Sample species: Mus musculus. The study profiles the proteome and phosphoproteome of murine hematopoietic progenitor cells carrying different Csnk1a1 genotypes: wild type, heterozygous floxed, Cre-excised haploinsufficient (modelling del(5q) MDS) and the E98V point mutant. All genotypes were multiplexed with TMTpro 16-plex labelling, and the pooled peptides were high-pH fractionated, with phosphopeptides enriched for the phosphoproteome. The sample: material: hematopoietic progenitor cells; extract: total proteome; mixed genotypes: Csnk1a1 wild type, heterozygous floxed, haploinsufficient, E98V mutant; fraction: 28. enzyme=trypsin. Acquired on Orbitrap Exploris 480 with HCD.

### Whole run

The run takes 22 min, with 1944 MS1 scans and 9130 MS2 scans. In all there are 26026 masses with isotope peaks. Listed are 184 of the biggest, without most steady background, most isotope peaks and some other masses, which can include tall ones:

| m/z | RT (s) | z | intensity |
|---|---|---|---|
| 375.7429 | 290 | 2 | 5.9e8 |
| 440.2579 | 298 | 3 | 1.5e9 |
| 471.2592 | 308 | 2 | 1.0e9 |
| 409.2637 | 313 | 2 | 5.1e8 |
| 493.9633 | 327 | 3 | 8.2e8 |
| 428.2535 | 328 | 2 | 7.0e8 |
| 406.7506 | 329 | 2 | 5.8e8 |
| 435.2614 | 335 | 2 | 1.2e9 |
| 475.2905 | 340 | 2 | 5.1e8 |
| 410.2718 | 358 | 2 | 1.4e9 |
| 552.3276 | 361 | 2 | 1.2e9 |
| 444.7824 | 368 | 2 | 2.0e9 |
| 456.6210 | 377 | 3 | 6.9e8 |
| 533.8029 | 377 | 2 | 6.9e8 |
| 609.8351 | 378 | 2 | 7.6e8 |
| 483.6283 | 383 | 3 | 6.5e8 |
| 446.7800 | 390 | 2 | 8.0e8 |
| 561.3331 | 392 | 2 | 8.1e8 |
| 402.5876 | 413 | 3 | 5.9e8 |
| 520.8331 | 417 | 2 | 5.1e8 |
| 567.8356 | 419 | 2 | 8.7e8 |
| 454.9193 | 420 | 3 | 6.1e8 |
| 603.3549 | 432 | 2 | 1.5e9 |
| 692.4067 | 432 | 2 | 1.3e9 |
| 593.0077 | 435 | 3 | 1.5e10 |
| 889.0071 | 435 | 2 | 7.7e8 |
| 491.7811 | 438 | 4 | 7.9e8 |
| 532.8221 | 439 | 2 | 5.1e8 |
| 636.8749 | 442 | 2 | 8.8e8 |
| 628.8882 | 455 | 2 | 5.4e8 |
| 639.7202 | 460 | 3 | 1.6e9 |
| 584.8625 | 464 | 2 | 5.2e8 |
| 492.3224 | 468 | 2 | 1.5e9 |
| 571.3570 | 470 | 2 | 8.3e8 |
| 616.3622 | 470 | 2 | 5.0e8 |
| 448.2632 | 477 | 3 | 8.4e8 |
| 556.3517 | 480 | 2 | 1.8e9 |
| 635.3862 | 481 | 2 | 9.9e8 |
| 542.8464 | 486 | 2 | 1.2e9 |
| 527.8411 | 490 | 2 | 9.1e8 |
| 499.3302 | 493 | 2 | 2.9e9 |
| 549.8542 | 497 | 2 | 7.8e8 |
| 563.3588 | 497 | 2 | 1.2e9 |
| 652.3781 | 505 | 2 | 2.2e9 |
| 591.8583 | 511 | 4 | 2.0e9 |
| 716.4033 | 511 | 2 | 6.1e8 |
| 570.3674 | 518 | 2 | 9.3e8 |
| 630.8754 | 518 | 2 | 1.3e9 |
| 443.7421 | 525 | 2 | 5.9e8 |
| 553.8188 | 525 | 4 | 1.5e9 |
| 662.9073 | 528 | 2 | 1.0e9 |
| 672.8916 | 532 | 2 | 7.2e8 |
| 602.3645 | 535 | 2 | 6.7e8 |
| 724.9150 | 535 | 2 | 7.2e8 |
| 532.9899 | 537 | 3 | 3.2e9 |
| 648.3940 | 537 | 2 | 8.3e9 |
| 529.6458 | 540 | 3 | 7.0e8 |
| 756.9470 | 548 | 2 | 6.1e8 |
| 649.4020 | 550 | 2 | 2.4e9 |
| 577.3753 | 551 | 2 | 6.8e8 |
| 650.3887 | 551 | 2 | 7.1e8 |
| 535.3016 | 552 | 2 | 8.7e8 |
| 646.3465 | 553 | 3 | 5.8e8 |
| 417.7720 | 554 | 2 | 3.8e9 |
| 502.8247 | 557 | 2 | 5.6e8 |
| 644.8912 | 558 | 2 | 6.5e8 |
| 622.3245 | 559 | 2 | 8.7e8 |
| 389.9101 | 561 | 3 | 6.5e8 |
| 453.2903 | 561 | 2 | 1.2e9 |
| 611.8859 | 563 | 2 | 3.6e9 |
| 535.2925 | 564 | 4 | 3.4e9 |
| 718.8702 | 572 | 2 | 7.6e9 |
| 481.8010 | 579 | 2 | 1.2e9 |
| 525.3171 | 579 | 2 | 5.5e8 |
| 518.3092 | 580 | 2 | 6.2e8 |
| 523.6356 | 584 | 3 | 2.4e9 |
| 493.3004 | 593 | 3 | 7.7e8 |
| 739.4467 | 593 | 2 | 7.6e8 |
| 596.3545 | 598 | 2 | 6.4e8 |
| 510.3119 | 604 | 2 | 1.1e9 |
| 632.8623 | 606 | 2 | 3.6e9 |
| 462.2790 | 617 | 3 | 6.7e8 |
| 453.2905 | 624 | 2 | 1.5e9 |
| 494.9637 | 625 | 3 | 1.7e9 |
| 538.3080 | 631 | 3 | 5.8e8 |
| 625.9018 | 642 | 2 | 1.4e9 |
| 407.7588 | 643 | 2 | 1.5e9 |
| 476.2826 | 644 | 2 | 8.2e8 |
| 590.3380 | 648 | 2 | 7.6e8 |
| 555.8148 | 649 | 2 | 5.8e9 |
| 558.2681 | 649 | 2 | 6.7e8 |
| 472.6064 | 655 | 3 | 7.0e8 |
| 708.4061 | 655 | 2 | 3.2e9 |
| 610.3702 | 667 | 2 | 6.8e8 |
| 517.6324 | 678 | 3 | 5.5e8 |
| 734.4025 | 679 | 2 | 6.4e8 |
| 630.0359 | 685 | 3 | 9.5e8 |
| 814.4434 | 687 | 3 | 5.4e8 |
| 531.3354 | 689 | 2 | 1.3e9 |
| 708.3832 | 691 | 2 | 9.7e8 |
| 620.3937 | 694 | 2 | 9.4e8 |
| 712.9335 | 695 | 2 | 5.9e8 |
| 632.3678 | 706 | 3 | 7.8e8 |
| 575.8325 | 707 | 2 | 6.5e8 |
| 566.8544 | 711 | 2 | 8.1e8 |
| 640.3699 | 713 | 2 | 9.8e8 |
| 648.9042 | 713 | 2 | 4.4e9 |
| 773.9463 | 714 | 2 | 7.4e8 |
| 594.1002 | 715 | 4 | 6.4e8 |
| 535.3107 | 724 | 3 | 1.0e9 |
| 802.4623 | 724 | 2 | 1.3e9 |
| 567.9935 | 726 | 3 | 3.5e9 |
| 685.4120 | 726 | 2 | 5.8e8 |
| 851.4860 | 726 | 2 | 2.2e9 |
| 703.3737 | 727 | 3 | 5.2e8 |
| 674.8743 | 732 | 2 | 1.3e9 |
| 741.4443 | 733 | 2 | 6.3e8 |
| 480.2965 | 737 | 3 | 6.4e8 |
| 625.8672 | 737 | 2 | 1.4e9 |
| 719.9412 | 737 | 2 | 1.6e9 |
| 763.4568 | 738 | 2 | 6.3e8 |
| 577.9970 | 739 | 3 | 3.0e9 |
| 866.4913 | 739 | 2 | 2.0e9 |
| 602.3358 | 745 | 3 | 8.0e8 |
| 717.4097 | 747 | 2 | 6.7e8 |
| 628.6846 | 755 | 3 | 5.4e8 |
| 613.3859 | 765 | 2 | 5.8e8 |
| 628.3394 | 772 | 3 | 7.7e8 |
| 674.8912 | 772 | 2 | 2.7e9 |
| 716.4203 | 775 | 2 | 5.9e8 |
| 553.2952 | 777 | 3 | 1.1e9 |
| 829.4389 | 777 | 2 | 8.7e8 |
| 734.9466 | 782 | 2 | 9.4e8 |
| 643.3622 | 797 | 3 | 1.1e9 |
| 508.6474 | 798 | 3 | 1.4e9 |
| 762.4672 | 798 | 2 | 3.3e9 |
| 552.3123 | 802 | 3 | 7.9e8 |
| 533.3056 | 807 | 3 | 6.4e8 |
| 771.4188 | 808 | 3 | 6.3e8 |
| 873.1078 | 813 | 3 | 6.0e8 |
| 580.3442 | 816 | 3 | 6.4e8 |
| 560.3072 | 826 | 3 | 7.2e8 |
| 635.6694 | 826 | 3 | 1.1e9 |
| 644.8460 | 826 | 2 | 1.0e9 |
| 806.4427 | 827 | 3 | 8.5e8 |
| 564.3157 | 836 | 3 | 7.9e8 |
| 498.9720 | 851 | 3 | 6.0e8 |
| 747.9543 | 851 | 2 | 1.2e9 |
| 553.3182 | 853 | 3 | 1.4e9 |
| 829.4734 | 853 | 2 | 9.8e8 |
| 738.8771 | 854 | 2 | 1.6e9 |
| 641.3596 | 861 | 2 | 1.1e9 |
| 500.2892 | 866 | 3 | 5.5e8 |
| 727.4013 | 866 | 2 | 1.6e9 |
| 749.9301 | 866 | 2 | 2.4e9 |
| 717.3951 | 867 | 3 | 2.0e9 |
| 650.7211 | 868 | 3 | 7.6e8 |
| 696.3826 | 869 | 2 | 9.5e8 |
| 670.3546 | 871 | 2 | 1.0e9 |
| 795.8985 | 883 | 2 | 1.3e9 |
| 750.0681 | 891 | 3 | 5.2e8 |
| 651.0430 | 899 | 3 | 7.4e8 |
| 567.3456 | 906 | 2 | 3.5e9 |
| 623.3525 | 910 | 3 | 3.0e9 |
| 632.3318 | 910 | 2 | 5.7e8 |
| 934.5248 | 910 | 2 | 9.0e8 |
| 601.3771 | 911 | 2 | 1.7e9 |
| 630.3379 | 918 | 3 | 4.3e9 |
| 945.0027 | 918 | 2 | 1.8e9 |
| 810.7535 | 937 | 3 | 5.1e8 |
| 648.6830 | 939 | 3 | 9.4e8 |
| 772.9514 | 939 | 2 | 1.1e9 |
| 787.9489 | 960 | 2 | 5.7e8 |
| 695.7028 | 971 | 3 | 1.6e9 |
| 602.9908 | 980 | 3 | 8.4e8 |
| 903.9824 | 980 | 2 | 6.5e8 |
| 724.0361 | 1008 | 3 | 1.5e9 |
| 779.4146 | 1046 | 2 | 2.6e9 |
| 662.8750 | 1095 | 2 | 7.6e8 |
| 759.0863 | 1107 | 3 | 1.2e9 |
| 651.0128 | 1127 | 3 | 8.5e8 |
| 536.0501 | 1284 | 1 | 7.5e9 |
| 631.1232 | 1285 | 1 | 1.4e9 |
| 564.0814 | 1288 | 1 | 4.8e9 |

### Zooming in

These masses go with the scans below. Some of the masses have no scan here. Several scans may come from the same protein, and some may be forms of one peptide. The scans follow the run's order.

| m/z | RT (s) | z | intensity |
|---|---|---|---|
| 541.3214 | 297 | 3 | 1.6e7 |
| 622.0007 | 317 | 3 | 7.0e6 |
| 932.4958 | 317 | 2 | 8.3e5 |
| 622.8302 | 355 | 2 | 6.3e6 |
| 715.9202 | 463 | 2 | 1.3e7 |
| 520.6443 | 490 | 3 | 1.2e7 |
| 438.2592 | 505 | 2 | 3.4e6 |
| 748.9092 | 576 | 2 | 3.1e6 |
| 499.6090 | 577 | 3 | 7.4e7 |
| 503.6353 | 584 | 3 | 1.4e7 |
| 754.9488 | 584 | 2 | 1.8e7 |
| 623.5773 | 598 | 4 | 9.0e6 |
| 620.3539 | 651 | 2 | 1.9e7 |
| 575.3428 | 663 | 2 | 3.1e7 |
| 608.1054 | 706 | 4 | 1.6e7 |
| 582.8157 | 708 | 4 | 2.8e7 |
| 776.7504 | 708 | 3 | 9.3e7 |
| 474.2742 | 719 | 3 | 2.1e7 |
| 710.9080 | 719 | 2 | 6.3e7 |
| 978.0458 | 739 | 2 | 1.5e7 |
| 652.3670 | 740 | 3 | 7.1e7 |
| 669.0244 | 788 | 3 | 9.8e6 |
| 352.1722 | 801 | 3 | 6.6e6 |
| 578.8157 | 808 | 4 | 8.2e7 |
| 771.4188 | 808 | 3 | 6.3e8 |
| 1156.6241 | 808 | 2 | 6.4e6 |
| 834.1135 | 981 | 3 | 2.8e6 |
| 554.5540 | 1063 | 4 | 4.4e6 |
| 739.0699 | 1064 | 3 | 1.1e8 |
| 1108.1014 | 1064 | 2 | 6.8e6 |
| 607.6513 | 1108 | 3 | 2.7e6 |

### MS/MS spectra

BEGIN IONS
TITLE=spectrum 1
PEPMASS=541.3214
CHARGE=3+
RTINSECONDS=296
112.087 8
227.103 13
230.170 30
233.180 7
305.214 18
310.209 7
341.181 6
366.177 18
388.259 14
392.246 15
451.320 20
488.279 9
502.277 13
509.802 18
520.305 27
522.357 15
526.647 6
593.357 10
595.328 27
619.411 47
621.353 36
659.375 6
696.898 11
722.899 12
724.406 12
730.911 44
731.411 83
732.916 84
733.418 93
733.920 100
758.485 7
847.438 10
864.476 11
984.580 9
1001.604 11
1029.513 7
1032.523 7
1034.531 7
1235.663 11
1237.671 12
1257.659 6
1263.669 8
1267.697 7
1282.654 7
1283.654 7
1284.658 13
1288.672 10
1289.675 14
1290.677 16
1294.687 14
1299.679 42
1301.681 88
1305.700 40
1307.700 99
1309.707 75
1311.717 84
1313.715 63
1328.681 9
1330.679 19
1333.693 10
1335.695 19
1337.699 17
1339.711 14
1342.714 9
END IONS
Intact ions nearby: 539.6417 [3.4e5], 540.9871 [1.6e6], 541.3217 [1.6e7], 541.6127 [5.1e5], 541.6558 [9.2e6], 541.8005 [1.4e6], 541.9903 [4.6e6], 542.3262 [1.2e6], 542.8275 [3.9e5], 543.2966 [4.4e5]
Possible identities: {"(tmtpro)-SQTPERPAK(tmtpro)": "99%"}
Source protein: Nuclear envelope pore membrane protein POM 121 (Pom121, Q8K3Z9)
Peak assignments: Imm-R-NH3 = 112.087, whole tag = 305.214, y3²⁺ = 310.209, y4²⁺ = 388.259, b1 = 392.246, y1 = 451.320, b6²⁺ = 502.277, b2 = 520.305, y2 = 522.357, a3 = 593.357, y3 = 619.411, b3 = 621.353, y4-NH3 = 758.485, y6-NH3 = 984.580, y6 = 1001.604

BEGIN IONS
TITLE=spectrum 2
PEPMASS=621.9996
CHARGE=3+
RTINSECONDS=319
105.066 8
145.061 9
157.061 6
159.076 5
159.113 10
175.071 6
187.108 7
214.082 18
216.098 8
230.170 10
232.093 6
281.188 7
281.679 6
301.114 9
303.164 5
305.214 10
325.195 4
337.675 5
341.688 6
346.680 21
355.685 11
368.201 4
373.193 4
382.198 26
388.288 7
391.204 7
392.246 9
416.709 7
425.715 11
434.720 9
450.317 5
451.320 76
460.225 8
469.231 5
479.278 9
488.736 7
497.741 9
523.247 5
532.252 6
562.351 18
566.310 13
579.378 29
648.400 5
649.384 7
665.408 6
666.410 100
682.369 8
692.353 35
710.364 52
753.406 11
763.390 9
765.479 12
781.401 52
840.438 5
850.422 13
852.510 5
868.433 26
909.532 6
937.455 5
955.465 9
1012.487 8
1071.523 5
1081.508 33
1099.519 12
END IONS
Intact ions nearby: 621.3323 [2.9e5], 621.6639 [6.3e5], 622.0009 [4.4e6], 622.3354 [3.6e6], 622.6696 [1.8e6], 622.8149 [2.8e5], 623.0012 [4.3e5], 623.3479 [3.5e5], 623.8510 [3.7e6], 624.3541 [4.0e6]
Possible identities: {"(tmtpro)-SSSGSASSGSVSQK(tmtpro)": "99%"}
Source protein: Mediator of RNA polymerase II transcription subunit 1 (Med1, Q925J9)
Peak assignments: int SG = 145.061, int SS-H2O = 157.061, int SA = 159.076, int SV-CO = 159.113, int SS = 175.071, int SV = 187.108, int SSG-H2O = 214.082, int SQ = 216.098, int SSG = 232.093, y2-NH3²⁺ = 281.679, whole tag = 305.214, y3-NH3²⁺ = 325.195, b1 = 392.246, y1 = 451.320, b2 = 479.278, y2-NH3 = 562.351, b3 = 566.310, y2 = 579.378, y3-H2O = 648.400, y3-NH3 = 649.384, y3 = 666.410, a5 = 682.369, b5-H2O = 692.353, b5 = 710.364, a6 = 753.406, b6-H2O = 763.390, y4 = 765.479, b6 = 781.401, a7 = 840.438, b7-H2O = 850.422, y5 = 852.510, b7 = 868.433, y6 = 909.532, b8-H2O = 937.455, b8 = 955.465, b9 = 1012.487, a10 = 1071.523, b10-H2O = 1081.508, b10 = 1099.519

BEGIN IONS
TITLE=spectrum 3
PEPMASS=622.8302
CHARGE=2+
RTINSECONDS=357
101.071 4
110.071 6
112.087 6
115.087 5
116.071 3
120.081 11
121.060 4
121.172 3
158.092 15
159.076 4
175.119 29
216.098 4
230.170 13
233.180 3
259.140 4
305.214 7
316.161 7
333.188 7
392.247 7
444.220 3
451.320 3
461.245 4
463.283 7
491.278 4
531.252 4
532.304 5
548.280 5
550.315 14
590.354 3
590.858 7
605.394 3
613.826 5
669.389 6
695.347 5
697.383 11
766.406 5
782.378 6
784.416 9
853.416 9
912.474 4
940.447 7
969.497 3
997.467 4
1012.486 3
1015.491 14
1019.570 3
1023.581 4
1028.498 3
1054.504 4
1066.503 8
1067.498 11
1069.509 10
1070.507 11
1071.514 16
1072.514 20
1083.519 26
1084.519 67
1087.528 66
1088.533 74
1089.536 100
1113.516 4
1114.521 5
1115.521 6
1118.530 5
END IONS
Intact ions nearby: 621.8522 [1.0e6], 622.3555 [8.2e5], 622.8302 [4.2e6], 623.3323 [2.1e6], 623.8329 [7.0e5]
Possible identities: {"(tmtpro)-SASFSQGTR": "99%"}
Source protein: GRB2-associated-binding protein 2 (Gab2, Q9Z1S8)
Peak assignments: Imm-Q = 101.071, Imm-R-NH3 = 112.087, Imm-F = 120.081, y1-NH3 = 158.092, y1 = 175.119, y2-NH3 = 259.140, whole tag = 305.214, y3-NH3 = 316.161, y3 = 333.188, b1 = 392.247, y4-NH3 = 444.220, y4 = 461.245, b2 = 463.283, y5-NH3 = 531.252, b3-H2O = 532.304, y5 = 548.280, b3 = 550.315, parent-H2O²⁺ = 613.826, a4 = 669.389, y6 = 695.347, b4 = 697.383, b5-H2O = 766.406, y7 = 782.378, b5 = 784.416, y8 = 853.416, b6 = 912.474, b7 = 969.497

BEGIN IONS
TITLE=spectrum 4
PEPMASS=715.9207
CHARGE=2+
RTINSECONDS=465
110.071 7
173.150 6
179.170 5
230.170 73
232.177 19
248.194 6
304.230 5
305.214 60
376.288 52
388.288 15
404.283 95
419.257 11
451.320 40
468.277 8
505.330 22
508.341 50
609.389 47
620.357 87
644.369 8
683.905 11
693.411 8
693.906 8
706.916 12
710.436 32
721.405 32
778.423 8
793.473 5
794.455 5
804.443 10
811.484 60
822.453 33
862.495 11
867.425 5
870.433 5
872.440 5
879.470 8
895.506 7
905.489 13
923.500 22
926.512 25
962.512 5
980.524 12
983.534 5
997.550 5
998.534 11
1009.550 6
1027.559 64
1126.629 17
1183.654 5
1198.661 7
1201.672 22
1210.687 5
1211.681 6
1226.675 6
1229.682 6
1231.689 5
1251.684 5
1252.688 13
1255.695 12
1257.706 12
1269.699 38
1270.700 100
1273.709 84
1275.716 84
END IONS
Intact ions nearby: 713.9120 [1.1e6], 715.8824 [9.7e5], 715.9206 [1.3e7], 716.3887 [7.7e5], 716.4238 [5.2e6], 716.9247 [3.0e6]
Possible identities: {"(tmtpro)-VTDTTTGK(tmtpro)": "99%"}
Source protein: Nuclear envelope pore membrane protein POM 121 (Pom121, Q8K3Z9)
Peak assignments: whole tag = 305.214, a1 = 376.288, b1 = 404.283, y1 = 451.320, b2 = 505.330, y2 = 508.341, y3 = 609.389, b3 = 620.357, y4-NH3 = 693.411, parent-H2O²⁺ = 706.916, y4 = 710.436, b4 = 721.405, y5-H2O = 793.473, y5-NH3 = 794.455, b5-H2O = 804.443, y5 = 811.484, b5 = 822.453, a6 = 895.506, b6-H2O = 905.489, b6 = 923.500, y6 = 926.512, b7-H2O = 962.512, b7 = 980.524, y7-H2O = 1009.550, y7 = 1027.559

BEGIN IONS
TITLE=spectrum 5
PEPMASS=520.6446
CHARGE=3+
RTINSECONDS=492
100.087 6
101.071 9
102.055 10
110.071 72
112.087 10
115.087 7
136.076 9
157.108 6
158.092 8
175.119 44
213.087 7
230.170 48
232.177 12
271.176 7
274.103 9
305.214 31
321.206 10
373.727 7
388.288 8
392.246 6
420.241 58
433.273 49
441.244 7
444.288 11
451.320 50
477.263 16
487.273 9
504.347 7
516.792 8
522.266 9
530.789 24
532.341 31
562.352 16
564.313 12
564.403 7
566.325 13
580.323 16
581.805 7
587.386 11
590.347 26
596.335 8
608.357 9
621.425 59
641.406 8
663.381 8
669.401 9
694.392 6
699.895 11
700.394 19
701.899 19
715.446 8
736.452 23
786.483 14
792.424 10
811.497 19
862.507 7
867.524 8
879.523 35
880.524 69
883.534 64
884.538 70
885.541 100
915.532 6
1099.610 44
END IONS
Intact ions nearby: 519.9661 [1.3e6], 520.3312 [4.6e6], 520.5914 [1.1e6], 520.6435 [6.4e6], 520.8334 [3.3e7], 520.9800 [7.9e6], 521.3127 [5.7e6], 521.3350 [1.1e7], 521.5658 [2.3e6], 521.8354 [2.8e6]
Possible identities: {"(tmtpro)-RPSEAQSVILR": "90%"}
Source protein: Protein DENND6A (Dennd6a, Q8BH65)
Peak assignments: Imm-Q = 101.071, Imm-E = 102.055, Imm-R-NH3 = 112.087, y1-H2O = 157.108, y1-NH3 = 158.092, y1 = 175.119, y2-NH3 = 271.176, whole tag = 305.214, b6²⁺ = 487.273, b7²⁺ = 530.789, b8²⁺ = 580.323, y5 = 587.386, y6 = 715.446, y7 = 786.483, y8 = 915.532, y10 = 1099.610

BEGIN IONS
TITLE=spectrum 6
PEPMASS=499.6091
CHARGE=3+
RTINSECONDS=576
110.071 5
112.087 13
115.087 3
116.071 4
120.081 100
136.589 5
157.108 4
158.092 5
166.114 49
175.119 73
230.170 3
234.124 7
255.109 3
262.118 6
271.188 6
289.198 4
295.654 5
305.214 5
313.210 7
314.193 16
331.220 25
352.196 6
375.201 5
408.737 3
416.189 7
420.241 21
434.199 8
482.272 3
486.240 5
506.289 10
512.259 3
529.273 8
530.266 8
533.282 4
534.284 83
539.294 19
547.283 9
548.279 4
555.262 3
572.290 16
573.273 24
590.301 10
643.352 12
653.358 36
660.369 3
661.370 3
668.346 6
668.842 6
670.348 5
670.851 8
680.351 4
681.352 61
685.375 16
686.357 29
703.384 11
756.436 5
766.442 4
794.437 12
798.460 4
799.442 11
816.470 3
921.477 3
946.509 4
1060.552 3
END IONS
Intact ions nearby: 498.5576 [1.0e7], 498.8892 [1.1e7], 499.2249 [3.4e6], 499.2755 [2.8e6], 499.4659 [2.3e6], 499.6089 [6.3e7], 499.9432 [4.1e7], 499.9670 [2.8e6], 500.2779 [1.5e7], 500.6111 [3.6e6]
Possible identities: {"(tmtpro)-DNFIISGDRR": "99%"}
Source protein: Calnexin (Canx, P35564)
Peak assignments: Imm-R-NH3 = 112.087, Imm-F = 120.081, y1-H2O = 157.108, y1-NH3 = 158.092, y2²⁺ = 166.114, y1 = 175.119, int NF-CO = 234.124, int NF = 262.118, y5²⁺ = 295.654, whole tag = 305.214, y2-H2O = 313.210, y2-NH3 = 314.193, y2 = 331.220, y6²⁺ = 352.196, int NFI = 375.201, y7²⁺ = 408.737, int SGDR = 416.189, b1 = 420.241, y8²⁺ = 482.272, y4-NH3 = 486.240, a2 = 506.289, b2 = 534.284, y9²⁺ = 539.294, y5-H2O = 572.290, y5-NH3 = 573.273, y5 = 590.301, a3 = 653.358, b3 = 681.352, y6-H2O = 685.375, y6-NH3 = 686.357, y6 = 703.384, a4 = 766.442, b4 = 794.437, y7-H2O = 798.460, y7-NH3 = 799.442, y7 = 816.470, y8-NH3 = 946.509, y9-NH3 = 1060.552

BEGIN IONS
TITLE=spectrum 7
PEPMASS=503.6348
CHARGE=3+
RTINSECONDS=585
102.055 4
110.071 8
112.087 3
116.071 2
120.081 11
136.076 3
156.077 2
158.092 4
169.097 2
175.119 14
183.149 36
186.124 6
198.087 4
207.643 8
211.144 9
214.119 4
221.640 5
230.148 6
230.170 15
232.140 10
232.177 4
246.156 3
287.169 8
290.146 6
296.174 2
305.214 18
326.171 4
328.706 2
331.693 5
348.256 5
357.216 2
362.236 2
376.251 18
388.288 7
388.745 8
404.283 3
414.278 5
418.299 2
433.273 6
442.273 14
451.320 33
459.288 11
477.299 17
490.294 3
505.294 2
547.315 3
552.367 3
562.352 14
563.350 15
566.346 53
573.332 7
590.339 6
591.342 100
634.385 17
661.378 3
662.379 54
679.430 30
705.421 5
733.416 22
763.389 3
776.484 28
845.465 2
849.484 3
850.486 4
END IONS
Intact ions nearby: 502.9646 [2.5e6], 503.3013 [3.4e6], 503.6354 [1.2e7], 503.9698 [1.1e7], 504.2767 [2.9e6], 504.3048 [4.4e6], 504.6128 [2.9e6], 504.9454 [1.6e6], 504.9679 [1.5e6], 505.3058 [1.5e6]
Possible identities: {"(tmtpro)-ATNAAPLDK(tmtpro)": "99%"}
Source protein: Mediator of RNA polymerase II transcription subunit 1 (Med1, Q925J9)
Peak assignments: int AP = 169.097, int PL-CO = 183.149, int PL = 211.144, whole tag = 305.214, int PLD = 326.171, a1 = 348.256, b1 = 376.251, y4²⁺ = 388.745, y1 = 451.320, b2-H2O = 459.288, b2 = 477.299, a3 = 563.350, y2 = 566.346, b3-H2O = 573.332, b3 = 591.342, a4 = 634.385, b4 = 662.379, y3 = 679.430, a5 = 705.421, b5 = 733.416, y4 = 776.484

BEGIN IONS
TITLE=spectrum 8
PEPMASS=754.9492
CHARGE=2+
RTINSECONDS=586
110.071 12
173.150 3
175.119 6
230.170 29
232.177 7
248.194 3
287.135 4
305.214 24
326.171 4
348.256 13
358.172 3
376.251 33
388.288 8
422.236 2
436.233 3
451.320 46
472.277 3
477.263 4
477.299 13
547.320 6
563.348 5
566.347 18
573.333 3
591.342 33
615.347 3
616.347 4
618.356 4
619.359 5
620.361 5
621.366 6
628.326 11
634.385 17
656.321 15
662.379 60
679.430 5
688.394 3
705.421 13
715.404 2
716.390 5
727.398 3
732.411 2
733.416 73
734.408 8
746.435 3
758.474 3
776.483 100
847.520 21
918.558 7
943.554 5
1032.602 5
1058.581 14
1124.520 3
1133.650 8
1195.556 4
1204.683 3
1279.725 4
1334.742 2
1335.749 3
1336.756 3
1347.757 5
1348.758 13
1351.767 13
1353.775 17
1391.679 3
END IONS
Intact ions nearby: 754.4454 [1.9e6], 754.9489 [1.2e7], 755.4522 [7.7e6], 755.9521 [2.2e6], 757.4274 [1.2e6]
The same neutral mass as scan 7, at another charge and at about the same time. The peaks in common include that scan's b2, b3, b4, b5, y1, y2, y3 and y4.
Possible identities: {"(tmtpro)-ATNAAPLDK(tmtpro)": "99%"}
Source protein: Mediator of RNA polymerase II transcription subunit 1 (Med1, Q925J9)
Peak assignments: int TNA = 287.135, whole tag = 305.214, int PLD = 326.171, a1 = 348.256, int TNAA = 358.172, b1 = 376.251, y1 = 451.320, b2 = 477.299, a3 = 563.348, y2 = 566.347, b3-H2O = 573.333, b3 = 591.342, a4 = 634.385, b4 = 662.379, y3 = 679.430, a5 = 705.421, b5-H2O = 715.404, b5-NH3 = 716.390, b5 = 733.416, parent-NH3²⁺ = 746.435, y4-H2O = 758.474, y4 = 776.483, y5 = 847.520, y6 = 918.558, b7 = 943.554, y7 = 1032.602, b8 = 1058.581, y8 = 1133.650

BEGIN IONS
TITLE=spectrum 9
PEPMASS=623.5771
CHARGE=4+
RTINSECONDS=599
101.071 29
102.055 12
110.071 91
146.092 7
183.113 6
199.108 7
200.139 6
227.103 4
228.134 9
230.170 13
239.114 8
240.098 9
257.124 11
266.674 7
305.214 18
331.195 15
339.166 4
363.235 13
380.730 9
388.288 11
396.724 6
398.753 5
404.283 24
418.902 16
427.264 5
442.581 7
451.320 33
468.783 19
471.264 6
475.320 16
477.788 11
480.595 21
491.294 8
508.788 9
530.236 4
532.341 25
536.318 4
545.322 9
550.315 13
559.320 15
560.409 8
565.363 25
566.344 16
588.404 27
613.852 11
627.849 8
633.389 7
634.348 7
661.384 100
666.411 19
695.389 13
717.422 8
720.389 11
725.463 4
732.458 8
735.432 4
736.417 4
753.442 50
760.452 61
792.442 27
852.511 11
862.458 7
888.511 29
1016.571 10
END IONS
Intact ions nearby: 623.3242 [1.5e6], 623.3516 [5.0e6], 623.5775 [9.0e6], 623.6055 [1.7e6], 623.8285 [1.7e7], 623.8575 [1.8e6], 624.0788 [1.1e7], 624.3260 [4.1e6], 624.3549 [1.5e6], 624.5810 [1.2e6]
Possible identities: {"(tmtpro)-LGIHAGTYHANMEPEDK(tmtpro)": "99%"}
Source protein: ATP-dependent DNA helicase Q1 (Recql, Q9Z129)
Peak assignments: Imm-E = 102.055, Imm-H = 110.071, whole tag = 305.214, b4²⁺ = 363.235, y4²⁺ = 396.724, b5²⁺ = 398.753, b9³⁺ = 418.902, b6²⁺ = 427.264, b10³⁺ = 442.581, y1 = 451.320, b7-H2O²⁺ = 468.783, b2 = 475.320, b7²⁺ = 477.788, b11³⁺ = 480.595, b8-H2O²⁺ = 550.315, b8²⁺ = 559.320, a3 = 560.409, y2 = 566.344, b3 = 588.404, b9²⁺ = 627.849, y3 = 695.389, b11²⁺ = 720.389, b4 = 725.463, y4 = 792.442

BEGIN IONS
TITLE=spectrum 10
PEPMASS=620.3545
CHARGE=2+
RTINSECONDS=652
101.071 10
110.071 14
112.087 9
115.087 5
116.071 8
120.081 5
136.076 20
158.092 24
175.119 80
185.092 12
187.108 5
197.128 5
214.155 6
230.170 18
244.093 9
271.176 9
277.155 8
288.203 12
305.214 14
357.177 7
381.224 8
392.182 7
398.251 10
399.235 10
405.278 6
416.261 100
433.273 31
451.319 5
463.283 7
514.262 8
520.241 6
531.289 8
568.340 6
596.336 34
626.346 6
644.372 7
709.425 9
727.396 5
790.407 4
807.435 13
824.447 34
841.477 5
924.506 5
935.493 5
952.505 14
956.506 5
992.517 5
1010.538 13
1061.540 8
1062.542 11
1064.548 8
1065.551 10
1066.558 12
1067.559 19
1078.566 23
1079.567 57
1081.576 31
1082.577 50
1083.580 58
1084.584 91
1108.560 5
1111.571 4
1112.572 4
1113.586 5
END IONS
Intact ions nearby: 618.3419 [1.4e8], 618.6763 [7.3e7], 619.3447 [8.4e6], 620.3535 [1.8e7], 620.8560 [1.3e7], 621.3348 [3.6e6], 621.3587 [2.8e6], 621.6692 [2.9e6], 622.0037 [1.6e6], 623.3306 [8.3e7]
Possible identities: {"(tmtpro)-QYLDQIR": "99%"}
Source protein: Histone deacetylase 3 (Hdac3, O88895)
Peak assignments: Imm-Q = 101.071, Imm-R-NH3 = 112.087, Imm-Y = 136.076, y1-NH3 = 158.092, y1 = 175.119, int DQ = 244.093, y2-NH3 = 271.176, int YL = 277.155, y2 = 288.203, whole tag = 305.214, int LDQ = 357.177, int YLD = 392.182, y3-H2O = 398.251, y3-NH3 = 399.235, a1 = 405.278, y3 = 416.261, b1 = 433.273, y4-NH3 = 514.262, int YLDQ = 520.241, y4 = 531.289, a2 = 568.340, b2 = 596.336, y5 = 644.372, b3 = 709.425, y6-NH3 = 790.407, y6 = 807.435, b4 = 824.447, a5 = 924.506, b5 = 952.505

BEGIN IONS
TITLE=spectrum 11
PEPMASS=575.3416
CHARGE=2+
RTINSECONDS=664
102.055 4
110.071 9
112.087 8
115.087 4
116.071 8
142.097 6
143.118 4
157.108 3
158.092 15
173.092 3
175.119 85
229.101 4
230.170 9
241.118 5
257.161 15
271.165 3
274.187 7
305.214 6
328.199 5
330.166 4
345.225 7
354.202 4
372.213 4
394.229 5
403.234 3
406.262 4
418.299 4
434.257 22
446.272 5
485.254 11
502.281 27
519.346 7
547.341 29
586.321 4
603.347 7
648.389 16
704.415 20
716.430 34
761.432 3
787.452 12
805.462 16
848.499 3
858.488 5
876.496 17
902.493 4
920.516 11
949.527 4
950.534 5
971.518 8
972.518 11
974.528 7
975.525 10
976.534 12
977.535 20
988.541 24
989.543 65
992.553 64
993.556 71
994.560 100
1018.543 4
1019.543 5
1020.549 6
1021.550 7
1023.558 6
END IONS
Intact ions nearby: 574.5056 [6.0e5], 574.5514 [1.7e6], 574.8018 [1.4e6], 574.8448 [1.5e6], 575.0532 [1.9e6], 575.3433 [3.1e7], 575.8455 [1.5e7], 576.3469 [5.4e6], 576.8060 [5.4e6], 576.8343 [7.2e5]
Possible identities: no reliable match

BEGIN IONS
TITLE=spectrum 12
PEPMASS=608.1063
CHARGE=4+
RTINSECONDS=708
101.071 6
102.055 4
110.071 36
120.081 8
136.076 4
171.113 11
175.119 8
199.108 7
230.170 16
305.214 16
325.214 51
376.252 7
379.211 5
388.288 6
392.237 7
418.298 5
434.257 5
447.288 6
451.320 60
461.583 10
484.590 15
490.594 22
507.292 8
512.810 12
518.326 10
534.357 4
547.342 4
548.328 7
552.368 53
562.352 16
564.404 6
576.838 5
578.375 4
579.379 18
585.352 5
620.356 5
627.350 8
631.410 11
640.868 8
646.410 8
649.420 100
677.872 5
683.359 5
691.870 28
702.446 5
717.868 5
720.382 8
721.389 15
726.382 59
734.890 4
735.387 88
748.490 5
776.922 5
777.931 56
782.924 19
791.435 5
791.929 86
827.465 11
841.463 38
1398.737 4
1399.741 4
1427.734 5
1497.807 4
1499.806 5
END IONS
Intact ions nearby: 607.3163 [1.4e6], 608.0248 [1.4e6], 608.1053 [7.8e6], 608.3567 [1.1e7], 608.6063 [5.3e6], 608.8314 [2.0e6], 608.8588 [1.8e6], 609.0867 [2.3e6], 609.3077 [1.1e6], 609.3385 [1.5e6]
Possible identities: {"(tmtpro)-AAALAHREEESLVVPTK(tmtpro)": "99%"}
Source protein: Uncharacterized protein C19orf47 homolog (Q8R3Y5)
Peak assignments: Imm-E = 102.055, Imm-H = 110.071, int PT-CO = 171.113, int PT = 199.108, whole tag = 305.214, y3²⁺ = 325.214, b1 = 376.252, b2 = 447.288, y1 = 451.320, b10³⁺ = 461.583, b11³⁺ = 490.594, b3 = 518.326, y2-H2O = 534.357, y2 = 552.368, b9²⁺ = 627.350, b4 = 631.410, y3 = 649.420, b10-NH3²⁺ = 683.359, b10²⁺ = 691.870, b5 = 702.446, b11-H2O²⁺ = 726.382, b11²⁺ = 735.387, y4 = 748.490, b12-H2O²⁺ = 782.924, b12²⁺ = 791.929, b13²⁺ = 841.463

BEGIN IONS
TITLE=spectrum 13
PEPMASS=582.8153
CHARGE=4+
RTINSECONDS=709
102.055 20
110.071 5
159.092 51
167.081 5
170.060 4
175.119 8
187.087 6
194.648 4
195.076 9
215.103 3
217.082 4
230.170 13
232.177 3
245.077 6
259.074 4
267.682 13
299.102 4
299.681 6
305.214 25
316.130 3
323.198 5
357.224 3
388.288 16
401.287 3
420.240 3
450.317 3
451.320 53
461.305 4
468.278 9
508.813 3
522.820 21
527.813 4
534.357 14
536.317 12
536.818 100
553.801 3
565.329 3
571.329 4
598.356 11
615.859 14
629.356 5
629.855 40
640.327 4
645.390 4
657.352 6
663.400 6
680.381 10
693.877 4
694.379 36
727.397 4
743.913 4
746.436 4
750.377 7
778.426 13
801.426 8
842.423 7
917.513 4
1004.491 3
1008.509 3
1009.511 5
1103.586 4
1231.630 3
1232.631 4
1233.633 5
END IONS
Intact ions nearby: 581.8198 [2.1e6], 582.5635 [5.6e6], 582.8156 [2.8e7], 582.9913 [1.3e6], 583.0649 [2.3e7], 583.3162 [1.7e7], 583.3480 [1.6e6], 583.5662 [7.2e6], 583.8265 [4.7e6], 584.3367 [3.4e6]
Possible identities: {"(tmtpro)-YDGK(tmtpro)WEVDEM(ox)K(tmtpro)": "99%"}
Source protein: Calnexin (Canx, P35564)
Peak assignments: Imm-E = 102.055, Imm-W = 159.092, int VD = 215.103, int DE-CO = 217.082, int DE = 245.077, y2-CH4SO²⁺ = 267.682, y2²⁺ = 299.681, whole tag = 305.214, int WE = 316.130, y1 = 451.320, b1 = 468.278, b4-H2O²⁺ = 527.813, y2-CH4SO = 534.357, b4²⁺ = 536.818, y2 = 598.356, b5²⁺ = 629.855, b3 = 640.327, y3-CH4SO = 663.400, b6²⁺ = 694.379, y3 = 727.397, b7²⁺ = 743.913, y4-CH4SO = 778.426, b8²⁺ = 801.426, y4 = 842.423

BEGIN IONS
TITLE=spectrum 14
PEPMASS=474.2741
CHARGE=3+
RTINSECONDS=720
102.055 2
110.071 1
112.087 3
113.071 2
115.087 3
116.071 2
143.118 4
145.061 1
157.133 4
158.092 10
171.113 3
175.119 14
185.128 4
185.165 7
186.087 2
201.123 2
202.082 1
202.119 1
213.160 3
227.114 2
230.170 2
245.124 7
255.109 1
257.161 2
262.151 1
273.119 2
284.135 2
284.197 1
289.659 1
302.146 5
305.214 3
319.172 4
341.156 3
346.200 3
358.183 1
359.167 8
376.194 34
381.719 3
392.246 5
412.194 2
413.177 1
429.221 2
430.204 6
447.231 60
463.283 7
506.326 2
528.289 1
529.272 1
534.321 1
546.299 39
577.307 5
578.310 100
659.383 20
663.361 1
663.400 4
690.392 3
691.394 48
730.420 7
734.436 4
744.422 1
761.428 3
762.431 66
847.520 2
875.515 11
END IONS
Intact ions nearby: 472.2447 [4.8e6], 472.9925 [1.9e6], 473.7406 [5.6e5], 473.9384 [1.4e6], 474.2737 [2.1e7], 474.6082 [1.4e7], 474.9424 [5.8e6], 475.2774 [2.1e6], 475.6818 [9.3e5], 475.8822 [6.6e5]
Possible identities: {"(tmtpro)-SADIALVAGGSR": "99%"}
Source protein: Large ribosomal subunit protein uL2m (Mrpl2, Q9D773)
Peak assignments: Imm-R-NH3 = 112.087, int VA-CO = 143.118, int GS = 145.061, int IA-CO = 157.133, y1-NH3 = 158.092, int VA = 171.113, y1 = 175.119, int IA = 185.128, int LV-CO = 185.165, int AGG = 186.087, int GGS = 202.082, int LV = 213.160, y2-NH3 = 245.124, y2 = 262.151, int AGGS = 273.119, int ALV = 284.197, y3-NH3 = 302.146, whole tag = 305.214, y3 = 319.172, y4-H2O = 358.183, y4-NH3 = 359.167, y4 = 376.194, b1 = 392.246, y5-H2O = 429.221, y5-NH3 = 430.204, y5 = 447.231, b2 = 463.283, y6-H2O = 528.289, y6-NH3 = 529.272, y6 = 546.299, b3 = 578.310, y7 = 659.383, a4 = 663.400, b4 = 691.394, y8 = 730.420, a5 = 734.436, b5-H2O = 744.422, b5 = 762.431, a6 = 847.520, b6 = 875.515

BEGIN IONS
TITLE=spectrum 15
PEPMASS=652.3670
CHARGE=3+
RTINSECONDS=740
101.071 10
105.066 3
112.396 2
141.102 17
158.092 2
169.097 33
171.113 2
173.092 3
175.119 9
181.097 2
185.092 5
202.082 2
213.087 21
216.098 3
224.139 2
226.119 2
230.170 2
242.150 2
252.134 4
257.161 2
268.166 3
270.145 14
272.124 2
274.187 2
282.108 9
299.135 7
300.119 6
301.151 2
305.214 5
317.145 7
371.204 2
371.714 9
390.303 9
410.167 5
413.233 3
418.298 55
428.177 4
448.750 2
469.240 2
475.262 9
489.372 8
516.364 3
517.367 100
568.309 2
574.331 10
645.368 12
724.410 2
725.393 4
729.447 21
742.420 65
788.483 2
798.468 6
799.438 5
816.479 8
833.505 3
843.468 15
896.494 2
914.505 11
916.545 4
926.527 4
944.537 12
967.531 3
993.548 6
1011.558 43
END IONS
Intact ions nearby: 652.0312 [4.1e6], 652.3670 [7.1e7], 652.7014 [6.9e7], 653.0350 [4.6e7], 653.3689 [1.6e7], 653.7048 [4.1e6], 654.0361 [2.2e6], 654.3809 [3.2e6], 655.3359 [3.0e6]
Possible identities: {"(tmtpro)-LVPDSQPATPAVSNVR": "99%"}
Source protein: Structural maintenance of chromosomes flexible hinge domain-containing protein 1 (Smchd1, Q6P5D8)
Peak assignments: Imm-Q = 101.071, int PA-CO = 141.102, y1-NH3 = 158.092, int PA = 169.097, int AV = 171.113, int AT = 173.092, y1 = 175.119, int PD-CO = 185.092, int SN = 202.082, int PD = 213.087, int SQ = 216.098, int QP = 226.119, int PAT-H2O = 252.134, y2-NH3 = 257.161, int PAV = 268.166, int PAT = 270.145, y2 = 274.187, int PDS-H2O = 282.108, int PDS = 300.119, int VSN = 301.151, whole tag = 305.214, y3-NH3 = 371.204, y7²⁺ = 371.714, a1 = 390.303, y8-H2O²⁺ = 413.233, b1 = 418.298, int PDSQ = 428.177, y9-H2O²⁺ = 448.750, int PAVSN = 469.240, y4 = 475.262, a2 = 489.372, b2 = 517.367, int PAVSNV = 568.309, y5 = 574.331, y6 = 645.368, y7-H2O = 724.410, y7-NH3 = 725.393, b4 = 729.447, y7 = 742.420, a5 = 788.483, b5-H2O = 798.468, b5 = 816.479, y8 = 843.468, y9-H2O = 896.494, y9 = 914.505, a6 = 916.545, b6-H2O = 926.527, b6 = 944.537, y10-H2O = 993.548, y10 = 1011.558

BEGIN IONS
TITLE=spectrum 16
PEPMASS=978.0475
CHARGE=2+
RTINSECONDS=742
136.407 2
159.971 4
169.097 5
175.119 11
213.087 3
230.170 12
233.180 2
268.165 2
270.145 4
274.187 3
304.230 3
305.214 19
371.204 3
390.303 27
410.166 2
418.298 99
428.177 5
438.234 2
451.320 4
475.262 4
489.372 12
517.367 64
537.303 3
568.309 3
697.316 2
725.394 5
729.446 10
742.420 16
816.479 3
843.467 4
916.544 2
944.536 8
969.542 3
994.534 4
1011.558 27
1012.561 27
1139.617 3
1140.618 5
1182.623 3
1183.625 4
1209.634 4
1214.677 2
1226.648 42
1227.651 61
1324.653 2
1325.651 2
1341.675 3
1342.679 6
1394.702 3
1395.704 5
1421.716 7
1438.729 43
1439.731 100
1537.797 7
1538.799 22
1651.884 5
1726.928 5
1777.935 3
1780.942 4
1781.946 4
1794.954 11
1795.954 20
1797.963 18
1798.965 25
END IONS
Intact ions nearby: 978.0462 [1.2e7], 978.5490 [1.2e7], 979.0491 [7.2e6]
The same neutral mass as scan 15, in a different charge state and at about the same time. Shared peaks include scan 15's b5, b6, y1, y2, y4, y7, y8 and y10.
Possible identities: {"(tmtpro)-LVPDSQPATPAVSNVR": "99%"}
Source protein: Structural maintenance of chromosomes flexible hinge domain-containing protein 1 (Smchd1, Q6P5D8)
Peak assignments: int PA = 169.097, y1 = 175.119, int PD = 213.087, int PAV = 268.165, int PAT = 270.145, y2 = 274.187, whole tag = 305.214, y3-NH3 = 371.204, a1 = 390.303, b1 = 418.298, int PDSQ = 428.177, int PATPA = 438.234, y4 = 475.262, a2 = 489.372, b2 = 517.367, int PATPAV = 537.303, int PAVSNV = 568.309, y7-NH3 = 725.394, b4 = 729.446, y7 = 742.420, b5 = 816.479, y8 = 843.467, a6 = 916.544, b6 = 944.536, parent-NH3²⁺ = 969.542, y10-NH3 = 994.534, y10 = 1011.558, y10+i = 1012.561, y11 = 1139.617, y12 = 1226.648, y12+i = 1227.651, y13-NH3 = 1324.653, y13-NH3+i = 1325.651, y13 = 1341.675, y14 = 1438.729, y15 = 1537.797

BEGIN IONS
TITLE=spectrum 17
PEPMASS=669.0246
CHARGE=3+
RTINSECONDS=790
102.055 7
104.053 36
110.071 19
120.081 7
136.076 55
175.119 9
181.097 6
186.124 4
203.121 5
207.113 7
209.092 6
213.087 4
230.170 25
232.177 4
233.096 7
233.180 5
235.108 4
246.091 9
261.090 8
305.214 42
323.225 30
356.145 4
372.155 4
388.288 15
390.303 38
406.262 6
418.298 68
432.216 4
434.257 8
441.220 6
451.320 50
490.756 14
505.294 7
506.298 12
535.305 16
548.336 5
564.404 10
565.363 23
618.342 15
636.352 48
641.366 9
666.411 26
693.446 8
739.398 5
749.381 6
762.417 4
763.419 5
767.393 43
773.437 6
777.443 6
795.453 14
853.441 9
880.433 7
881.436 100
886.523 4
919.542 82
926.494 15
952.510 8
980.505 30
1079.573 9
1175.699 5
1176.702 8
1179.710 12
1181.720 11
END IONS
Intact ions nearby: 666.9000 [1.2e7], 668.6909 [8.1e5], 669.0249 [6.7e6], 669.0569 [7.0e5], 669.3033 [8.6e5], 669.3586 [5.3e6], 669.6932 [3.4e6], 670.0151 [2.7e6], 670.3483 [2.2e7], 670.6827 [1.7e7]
Possible identities: {"(tmtpro)-TETMNVVMETNK(tmtpro)": "99%"}
Source protein: Nucleoprotein TPR (Tpr, F6ZDS4)
Peak assignments: Imm-E = 102.055, Imm-M = 104.053, int TM = 233.096, int MN = 246.091, int ME = 261.090, whole tag = 305.214, b1 = 406.262, y1 = 451.320, b2 = 535.305, y2-NH3 = 548.336, y2 = 565.363, b3-H2O = 618.342, b3 = 636.352, y3 = 666.411, a4 = 739.398, b4-H2O = 749.381, b4 = 767.393, y4-H2O = 777.443, y4 = 795.453, a5 = 853.441, b5 = 881.436, y5 = 926.494, a6 = 952.510, b6 = 980.505, b7 = 1079.573

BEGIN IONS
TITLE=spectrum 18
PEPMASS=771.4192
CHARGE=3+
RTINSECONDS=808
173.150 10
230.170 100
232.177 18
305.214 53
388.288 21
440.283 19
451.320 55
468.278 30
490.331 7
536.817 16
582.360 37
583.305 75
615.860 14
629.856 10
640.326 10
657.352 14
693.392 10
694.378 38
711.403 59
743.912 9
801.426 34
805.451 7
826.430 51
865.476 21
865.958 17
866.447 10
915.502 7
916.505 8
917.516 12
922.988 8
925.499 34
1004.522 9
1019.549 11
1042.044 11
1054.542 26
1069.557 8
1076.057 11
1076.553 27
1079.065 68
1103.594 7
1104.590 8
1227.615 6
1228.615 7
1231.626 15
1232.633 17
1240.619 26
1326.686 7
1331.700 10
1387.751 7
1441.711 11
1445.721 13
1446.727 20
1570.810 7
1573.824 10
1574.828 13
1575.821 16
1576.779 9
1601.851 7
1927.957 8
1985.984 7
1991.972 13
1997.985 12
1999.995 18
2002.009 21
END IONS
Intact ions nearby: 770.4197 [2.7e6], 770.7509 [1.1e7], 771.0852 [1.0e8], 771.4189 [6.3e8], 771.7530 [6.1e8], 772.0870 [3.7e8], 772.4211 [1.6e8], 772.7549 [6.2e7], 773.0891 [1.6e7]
Relative to scan 13, the neutral mass is about 16.00 Da lighter. Shared peaks include that scan's b1, b3, b4²⁺, b5²⁺, b6²⁺, b7²⁺, b8²⁺ and y1. Shifted by that mass: that scan's y2 to 582.360, y3 to 711.403, y4 to 826.430.
Possible identities: {"(tmtpro)-YDGK(tmtpro)WEVDEMK(tmtpro)": "99%"}
Source protein: Calnexin (Canx, P35564)
Peak assignments: whole tag = 305.214, a1 = 440.283, y1 = 451.320, b1 = 468.278, int GK(tmtpro) = 490.331, b4²⁺ = 536.817, y2 = 582.360, b2 = 583.305, b5²⁺ = 629.856, b3 = 640.326, y3-H2O = 693.392, b6²⁺ = 694.378, y3 = 711.403, b7²⁺ = 743.912, b8²⁺ = 801.426, int GK(tmtpro)WE = 805.451, y4 = 826.430, y9²⁺ = 865.476, y10²⁺ = 922.988, y5 = 925.499, y6 = 1054.542, y7 = 1240.619, b6 = 1387.751, b8 = 1601.851

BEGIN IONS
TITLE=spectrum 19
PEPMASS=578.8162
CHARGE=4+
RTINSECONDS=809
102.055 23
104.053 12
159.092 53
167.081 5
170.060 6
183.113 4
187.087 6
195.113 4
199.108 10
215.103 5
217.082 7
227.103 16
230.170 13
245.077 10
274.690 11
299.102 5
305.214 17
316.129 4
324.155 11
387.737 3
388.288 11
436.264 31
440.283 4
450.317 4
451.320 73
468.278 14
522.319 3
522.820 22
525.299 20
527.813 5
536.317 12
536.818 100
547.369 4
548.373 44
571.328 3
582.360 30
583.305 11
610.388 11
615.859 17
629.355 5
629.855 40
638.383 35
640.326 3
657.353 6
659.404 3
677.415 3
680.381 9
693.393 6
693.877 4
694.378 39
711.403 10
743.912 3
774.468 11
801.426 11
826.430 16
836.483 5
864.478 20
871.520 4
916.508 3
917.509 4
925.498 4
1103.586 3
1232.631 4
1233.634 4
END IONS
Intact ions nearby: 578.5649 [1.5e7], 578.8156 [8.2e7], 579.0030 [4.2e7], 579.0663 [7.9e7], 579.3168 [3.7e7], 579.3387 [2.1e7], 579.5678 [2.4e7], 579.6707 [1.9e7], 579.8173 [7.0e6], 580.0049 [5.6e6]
The same neutral mass as scan 18, at another charge and at about the same time. The peaks in common include scan 18's b6²⁺, b7²⁺, b8²⁺, y1, y2, y3, y4 and y5.
Possible identities: {"(tmtpro)-YDGK(tmtpro)WEVDEMK(tmtpro)": "99%"}
Source protein: Calnexin (Canx, P35564)
Peak assignments: Imm-E = 102.055, Imm-M = 104.053, Imm-W = 159.092, int VD = 215.103, int DE-CO = 217.082, int DE = 245.077, whole tag = 305.214, int WE = 316.129, a1 = 440.283, y1 = 451.320, b1 = 468.278, b4-H2O²⁺ = 527.813, b4²⁺ = 536.818, y2 = 582.360, b2 = 583.305, b5²⁺ = 629.855, b3 = 640.326, y3-H2O = 693.393, b6²⁺ = 694.378, y3 = 711.403, b7²⁺ = 743.912, b8²⁺ = 801.426, y4 = 826.430, y5 = 925.498

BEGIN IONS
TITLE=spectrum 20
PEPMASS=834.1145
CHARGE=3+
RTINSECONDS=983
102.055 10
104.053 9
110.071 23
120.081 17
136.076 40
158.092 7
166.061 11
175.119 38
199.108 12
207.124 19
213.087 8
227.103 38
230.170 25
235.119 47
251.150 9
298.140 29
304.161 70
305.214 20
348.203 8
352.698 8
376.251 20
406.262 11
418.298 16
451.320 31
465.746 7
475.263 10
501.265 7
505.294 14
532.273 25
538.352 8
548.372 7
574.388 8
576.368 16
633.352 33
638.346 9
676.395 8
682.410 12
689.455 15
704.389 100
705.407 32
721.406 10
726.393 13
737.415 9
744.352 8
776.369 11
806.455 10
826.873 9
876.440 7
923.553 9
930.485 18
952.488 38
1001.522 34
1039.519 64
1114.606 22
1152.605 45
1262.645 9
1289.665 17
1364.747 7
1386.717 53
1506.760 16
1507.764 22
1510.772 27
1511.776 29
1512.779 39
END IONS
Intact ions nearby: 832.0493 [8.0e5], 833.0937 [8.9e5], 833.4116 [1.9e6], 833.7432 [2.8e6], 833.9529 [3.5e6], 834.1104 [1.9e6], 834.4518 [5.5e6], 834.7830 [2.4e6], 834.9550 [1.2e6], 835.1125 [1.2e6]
Possible identities: {"(tmtpro)-AEQAPEALPHLSPEALGYFR": "90%"}
Source protein: Nucleolar protein 9 (Nop9, Q8BMC4)
Peak assignments: Imm-E = 102.055, Imm-H = 110.071, Imm-F = 120.081, Imm-Y = 136.076, y1-NH3 = 158.092, y1 = 175.119, int PE-CO = 199.108, int PH-CO = 207.124, int PE = 227.103, int PH = 235.119, int HL = 251.150, int APE = 298.140, whole tag = 305.214, int LPH = 348.203, b1 = 376.251, b2 = 505.294, b3 = 633.352, a4 = 676.395, b4 = 704.389, y6 = 726.393, b6 = 930.485, y8 = 952.488, b7 = 1001.522, y9 = 1039.519, b8 = 1114.606, y10 = 1152.605, y11 = 1289.665, y12 = 1386.717

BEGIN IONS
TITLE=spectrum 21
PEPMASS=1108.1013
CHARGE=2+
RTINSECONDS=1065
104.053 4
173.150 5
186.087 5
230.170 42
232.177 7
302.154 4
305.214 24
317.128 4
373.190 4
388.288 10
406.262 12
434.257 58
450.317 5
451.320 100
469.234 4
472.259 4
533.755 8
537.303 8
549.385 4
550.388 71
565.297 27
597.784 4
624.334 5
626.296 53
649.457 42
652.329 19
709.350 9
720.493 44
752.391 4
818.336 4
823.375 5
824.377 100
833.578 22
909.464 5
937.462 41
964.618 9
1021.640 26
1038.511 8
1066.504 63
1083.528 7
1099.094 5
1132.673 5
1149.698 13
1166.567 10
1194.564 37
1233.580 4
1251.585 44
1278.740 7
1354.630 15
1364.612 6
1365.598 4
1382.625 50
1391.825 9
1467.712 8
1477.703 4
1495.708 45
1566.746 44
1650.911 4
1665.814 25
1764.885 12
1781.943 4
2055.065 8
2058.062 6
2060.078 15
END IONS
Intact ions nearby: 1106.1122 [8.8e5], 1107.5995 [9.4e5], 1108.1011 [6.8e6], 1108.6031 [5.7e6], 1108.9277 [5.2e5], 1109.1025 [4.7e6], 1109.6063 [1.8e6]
Possible identities: {"(tmtpro)-EMSGDLEQGMLAVVK(tmtpro)": "99%"}
Source protein: Annexin A11 (Anxa11, P97384)
Peak assignments: Imm-M = 104.053, int QG = 186.087, int GML = 302.154, whole tag = 305.214, int QGM = 317.128, int GMLA = 373.190, a1 = 406.262, b1 = 434.257, y1 = 451.320, a2 = 537.303, y2 = 550.388, b2 = 565.297, a3 = 624.334, y3 = 649.457, b3 = 652.329, b4 = 709.350, y4 = 720.493, b5 = 824.377, y5 = 833.578, a6 = 909.464, b6 = 937.462, y6 = 964.618, y7 = 1021.640, a7 = 1038.511, b7 = 1066.504, parent-H2O²⁺ = 1099.094, y8-NH3 = 1132.673, y8 = 1149.698, a8 = 1166.567, b8 = 1194.564, b9-H2O = 1233.580, b9 = 1251.585, y9 = 1278.740, a10 = 1354.630, b10-H2O = 1364.612, b10-NH3 = 1365.598, b10 = 1382.625, y10 = 1391.825, a11 = 1467.712, b11-H2O = 1477.703, b11 = 1495.708, b12 = 1566.746, y13 = 1650.911, b13 = 1665.814, b14 = 1764.885, y14 = 1781.943

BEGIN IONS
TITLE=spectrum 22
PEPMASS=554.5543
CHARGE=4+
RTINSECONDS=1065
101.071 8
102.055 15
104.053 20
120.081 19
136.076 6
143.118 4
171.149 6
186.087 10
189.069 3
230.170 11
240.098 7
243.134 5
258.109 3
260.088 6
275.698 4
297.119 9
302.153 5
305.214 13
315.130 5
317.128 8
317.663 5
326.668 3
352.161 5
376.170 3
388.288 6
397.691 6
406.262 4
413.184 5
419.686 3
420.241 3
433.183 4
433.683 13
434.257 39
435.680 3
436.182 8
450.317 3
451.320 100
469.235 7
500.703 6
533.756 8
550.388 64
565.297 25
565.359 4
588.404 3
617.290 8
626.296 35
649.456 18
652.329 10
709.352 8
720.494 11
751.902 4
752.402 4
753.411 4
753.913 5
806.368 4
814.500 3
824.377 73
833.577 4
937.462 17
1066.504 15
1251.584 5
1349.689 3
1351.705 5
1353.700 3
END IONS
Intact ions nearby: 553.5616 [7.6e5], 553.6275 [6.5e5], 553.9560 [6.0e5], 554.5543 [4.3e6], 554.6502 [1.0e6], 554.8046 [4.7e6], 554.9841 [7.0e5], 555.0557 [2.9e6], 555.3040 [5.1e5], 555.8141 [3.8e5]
The same neutral mass as scan 21, at another charge and at about the same time. Recurring here: scan 21's b6, b7, b9, y1, y2, y3, y4 and y5.
Possible identities: {"(tmtpro)-EMSGDLEQGMLAVVK(tmtpro)": "99%"}
Source protein: Annexin A11 (Anxa11, P97384)
Peak assignments: Imm-Q = 101.071, Imm-E = 102.055, Imm-M = 104.053, int QG = 186.087, int GM = 189.069, int EQ-H2O = 240.098, int LE = 243.134, int EQ = 258.109, int SGD = 260.088, y2²⁺ = 275.698, int EQG-H2O = 297.119, int GML = 302.153, whole tag = 305.214, int EQG = 315.130, int QGM = 317.128, a1 = 406.262, b1 = 434.257, y1 = 451.320, y2 = 550.388, b2 = 565.297, y3 = 649.456, b3 = 652.329, b4 = 709.352, y4 = 720.494, b5-H2O = 806.368, b5 = 824.377, y5 = 833.577, b6 = 937.462, b7 = 1066.504, b9 = 1251.584

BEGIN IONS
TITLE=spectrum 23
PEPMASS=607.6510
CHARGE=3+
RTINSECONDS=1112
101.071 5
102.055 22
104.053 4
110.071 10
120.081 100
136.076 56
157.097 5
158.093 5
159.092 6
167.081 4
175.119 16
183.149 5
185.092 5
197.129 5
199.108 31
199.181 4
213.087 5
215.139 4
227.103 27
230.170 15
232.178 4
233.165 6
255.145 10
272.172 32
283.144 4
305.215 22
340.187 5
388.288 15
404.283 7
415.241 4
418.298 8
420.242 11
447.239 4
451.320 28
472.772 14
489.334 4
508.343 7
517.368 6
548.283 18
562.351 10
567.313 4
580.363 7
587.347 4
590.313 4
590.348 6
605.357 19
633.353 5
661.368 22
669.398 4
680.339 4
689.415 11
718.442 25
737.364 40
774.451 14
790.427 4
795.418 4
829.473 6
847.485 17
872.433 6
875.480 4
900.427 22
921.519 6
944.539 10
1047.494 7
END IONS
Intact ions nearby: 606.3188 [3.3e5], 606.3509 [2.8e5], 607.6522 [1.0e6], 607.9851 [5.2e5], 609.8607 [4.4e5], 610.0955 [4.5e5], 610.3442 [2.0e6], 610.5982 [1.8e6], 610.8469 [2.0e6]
Possible identities: {"(tmtpro)-DSTEYFIIFEPR": "99%"}
Source protein: Structural maintenance of chromosomes flexible hinge domain-containing protein 1 (Smchd1, Q6P5D8)
Peak assignments: Imm-E = 102.055, Imm-F = 120.081, Imm-Y = 136.076, y1-NH3 = 158.093, y1 = 175.119, int EP-CO = 199.108, int EP = 227.103, y2-NH3 = 255.145, y2 = 272.172, whole tag = 305.215, b1 = 420.242, y4 = 548.283, b3-H2O = 590.313, y5 = 661.368, b4 = 737.364, y6 = 774.451, a5 = 872.433, b5 = 900.427, y7 = 921.519, b6 = 1047.494

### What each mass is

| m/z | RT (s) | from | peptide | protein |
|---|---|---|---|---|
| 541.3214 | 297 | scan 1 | (tmtpro)-SQTPERPAK(tmtpro) | Pom121 |
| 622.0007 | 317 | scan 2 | (tmtpro)-SSSGSASSGSVSQK(tmtpro) | Med1 |
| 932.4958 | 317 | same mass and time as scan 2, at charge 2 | (tmtpro)-SSSGSASSGSVSQK(tmtpro) | Med1 |
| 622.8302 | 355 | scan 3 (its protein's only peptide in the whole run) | (tmtpro)-SASFSQGTR | Gab2 (rests on one peptide) |
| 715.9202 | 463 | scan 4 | (tmtpro)-VTDTTTGK(tmtpro) | Pom121 |
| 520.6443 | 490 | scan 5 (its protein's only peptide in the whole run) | (tmtpro)-RPSEAQSVILR | Dennd6a (rests on one peptide) |
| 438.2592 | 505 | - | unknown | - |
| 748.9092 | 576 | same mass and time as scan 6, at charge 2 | (tmtpro)-DNFIISGDRR | Canx |
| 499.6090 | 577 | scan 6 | (tmtpro)-DNFIISGDRR | Canx |
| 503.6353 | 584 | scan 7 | (tmtpro)-ATNAAPLDK(tmtpro) | Med1 |
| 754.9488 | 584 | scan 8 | (tmtpro)-ATNAAPLDK(tmtpro) | Med1 |
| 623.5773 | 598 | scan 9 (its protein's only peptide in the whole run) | (tmtpro)-LGIHAGTYHANMEPEDK(tmtpro) | Recql (rests on one peptide) |
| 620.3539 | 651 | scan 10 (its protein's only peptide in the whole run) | (tmtpro)-QYLDQIR | Hdac3 (rests on one peptide) |
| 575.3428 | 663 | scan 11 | unknown | - |
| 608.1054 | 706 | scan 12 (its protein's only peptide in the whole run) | (tmtpro)-AAALAHREEESLVVPTK(tmtpro) | Uncharacterized protein C19orf47 homolog (Q8R3Y5) (rests on one peptide) |
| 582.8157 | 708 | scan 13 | (tmtpro)-YDGK(tmtpro)WEVDEM(ox)K(tmtpro) | Canx |
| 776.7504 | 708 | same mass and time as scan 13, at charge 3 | (tmtpro)-YDGK(tmtpro)WEVDEM(ox)K(tmtpro) | Canx |
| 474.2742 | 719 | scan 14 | (tmtpro)-SADIALVAGGSR | Mrpl2 |
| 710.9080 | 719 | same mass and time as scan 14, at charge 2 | (tmtpro)-SADIALVAGGSR | Mrpl2 |
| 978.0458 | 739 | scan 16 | (tmtpro)-LVPDSQPATPAVSNVR | Smchd1 |
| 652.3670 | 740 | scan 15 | (tmtpro)-LVPDSQPATPAVSNVR | Smchd1 |
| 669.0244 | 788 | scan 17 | (tmtpro)-TETMNVVMETNK(tmtpro) | Tpr |
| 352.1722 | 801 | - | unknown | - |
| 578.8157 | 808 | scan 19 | (tmtpro)-YDGK(tmtpro)WEVDEMK(tmtpro) | Canx |
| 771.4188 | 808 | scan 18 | (tmtpro)-YDGK(tmtpro)WEVDEMK(tmtpro) | Canx |
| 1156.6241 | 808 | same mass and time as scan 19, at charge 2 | (tmtpro)-YDGK(tmtpro)WEVDEMK(tmtpro) | Canx |
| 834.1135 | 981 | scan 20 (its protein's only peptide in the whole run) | (tmtpro)-AEQAPEALPHLSPEALGYFR | Nop9 (rests on one peptide) |
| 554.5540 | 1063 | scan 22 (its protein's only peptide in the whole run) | (tmtpro)-EMSGDLEQGMLAVVK(tmtpro) | Anxa11 (rests on one peptide) |
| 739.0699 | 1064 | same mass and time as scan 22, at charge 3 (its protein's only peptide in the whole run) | (tmtpro)-EMSGDLEQGMLAVVK(tmtpro) | Anxa11 (rests on one peptide) |
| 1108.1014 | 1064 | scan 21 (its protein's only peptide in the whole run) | (tmtpro)-EMSGDLEQGMLAVVK(tmtpro) | Anxa11 (rests on one peptide) |
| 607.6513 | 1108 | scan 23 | (tmtpro)-DSTEYFIIFEPR | Smchd1 |

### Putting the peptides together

- Scans 1 and 4: 2 peptides of Nuclear envelope pore membrane protein POM 121 (Pom121, Q8K3Z9). These scans cover residues 419-427 and 455-462 of its 1200 residues.
- Scans 2, 7 and 8: 2 peptides of Mediator of RNA polymerase II transcription subunit 1 (Med1, Q925J9). These scans cover residues 194-202 and 1247-1260 of its 1575 residues.
- Scans 6, 13, 18 and 19: 2 peptides of Calnexin (Canx, P35564). These scans cover residues 101-111 and 437-446 of its 591 residues.
- Scans 15, 16 and 23: 2 peptides of Structural maintenance of chromosomes flexible hinge domain-containing protein 1 (Smchd1, Q6P5D8). These scans cover residues 1492-1507 and 1586-1597 of its 2007 residues.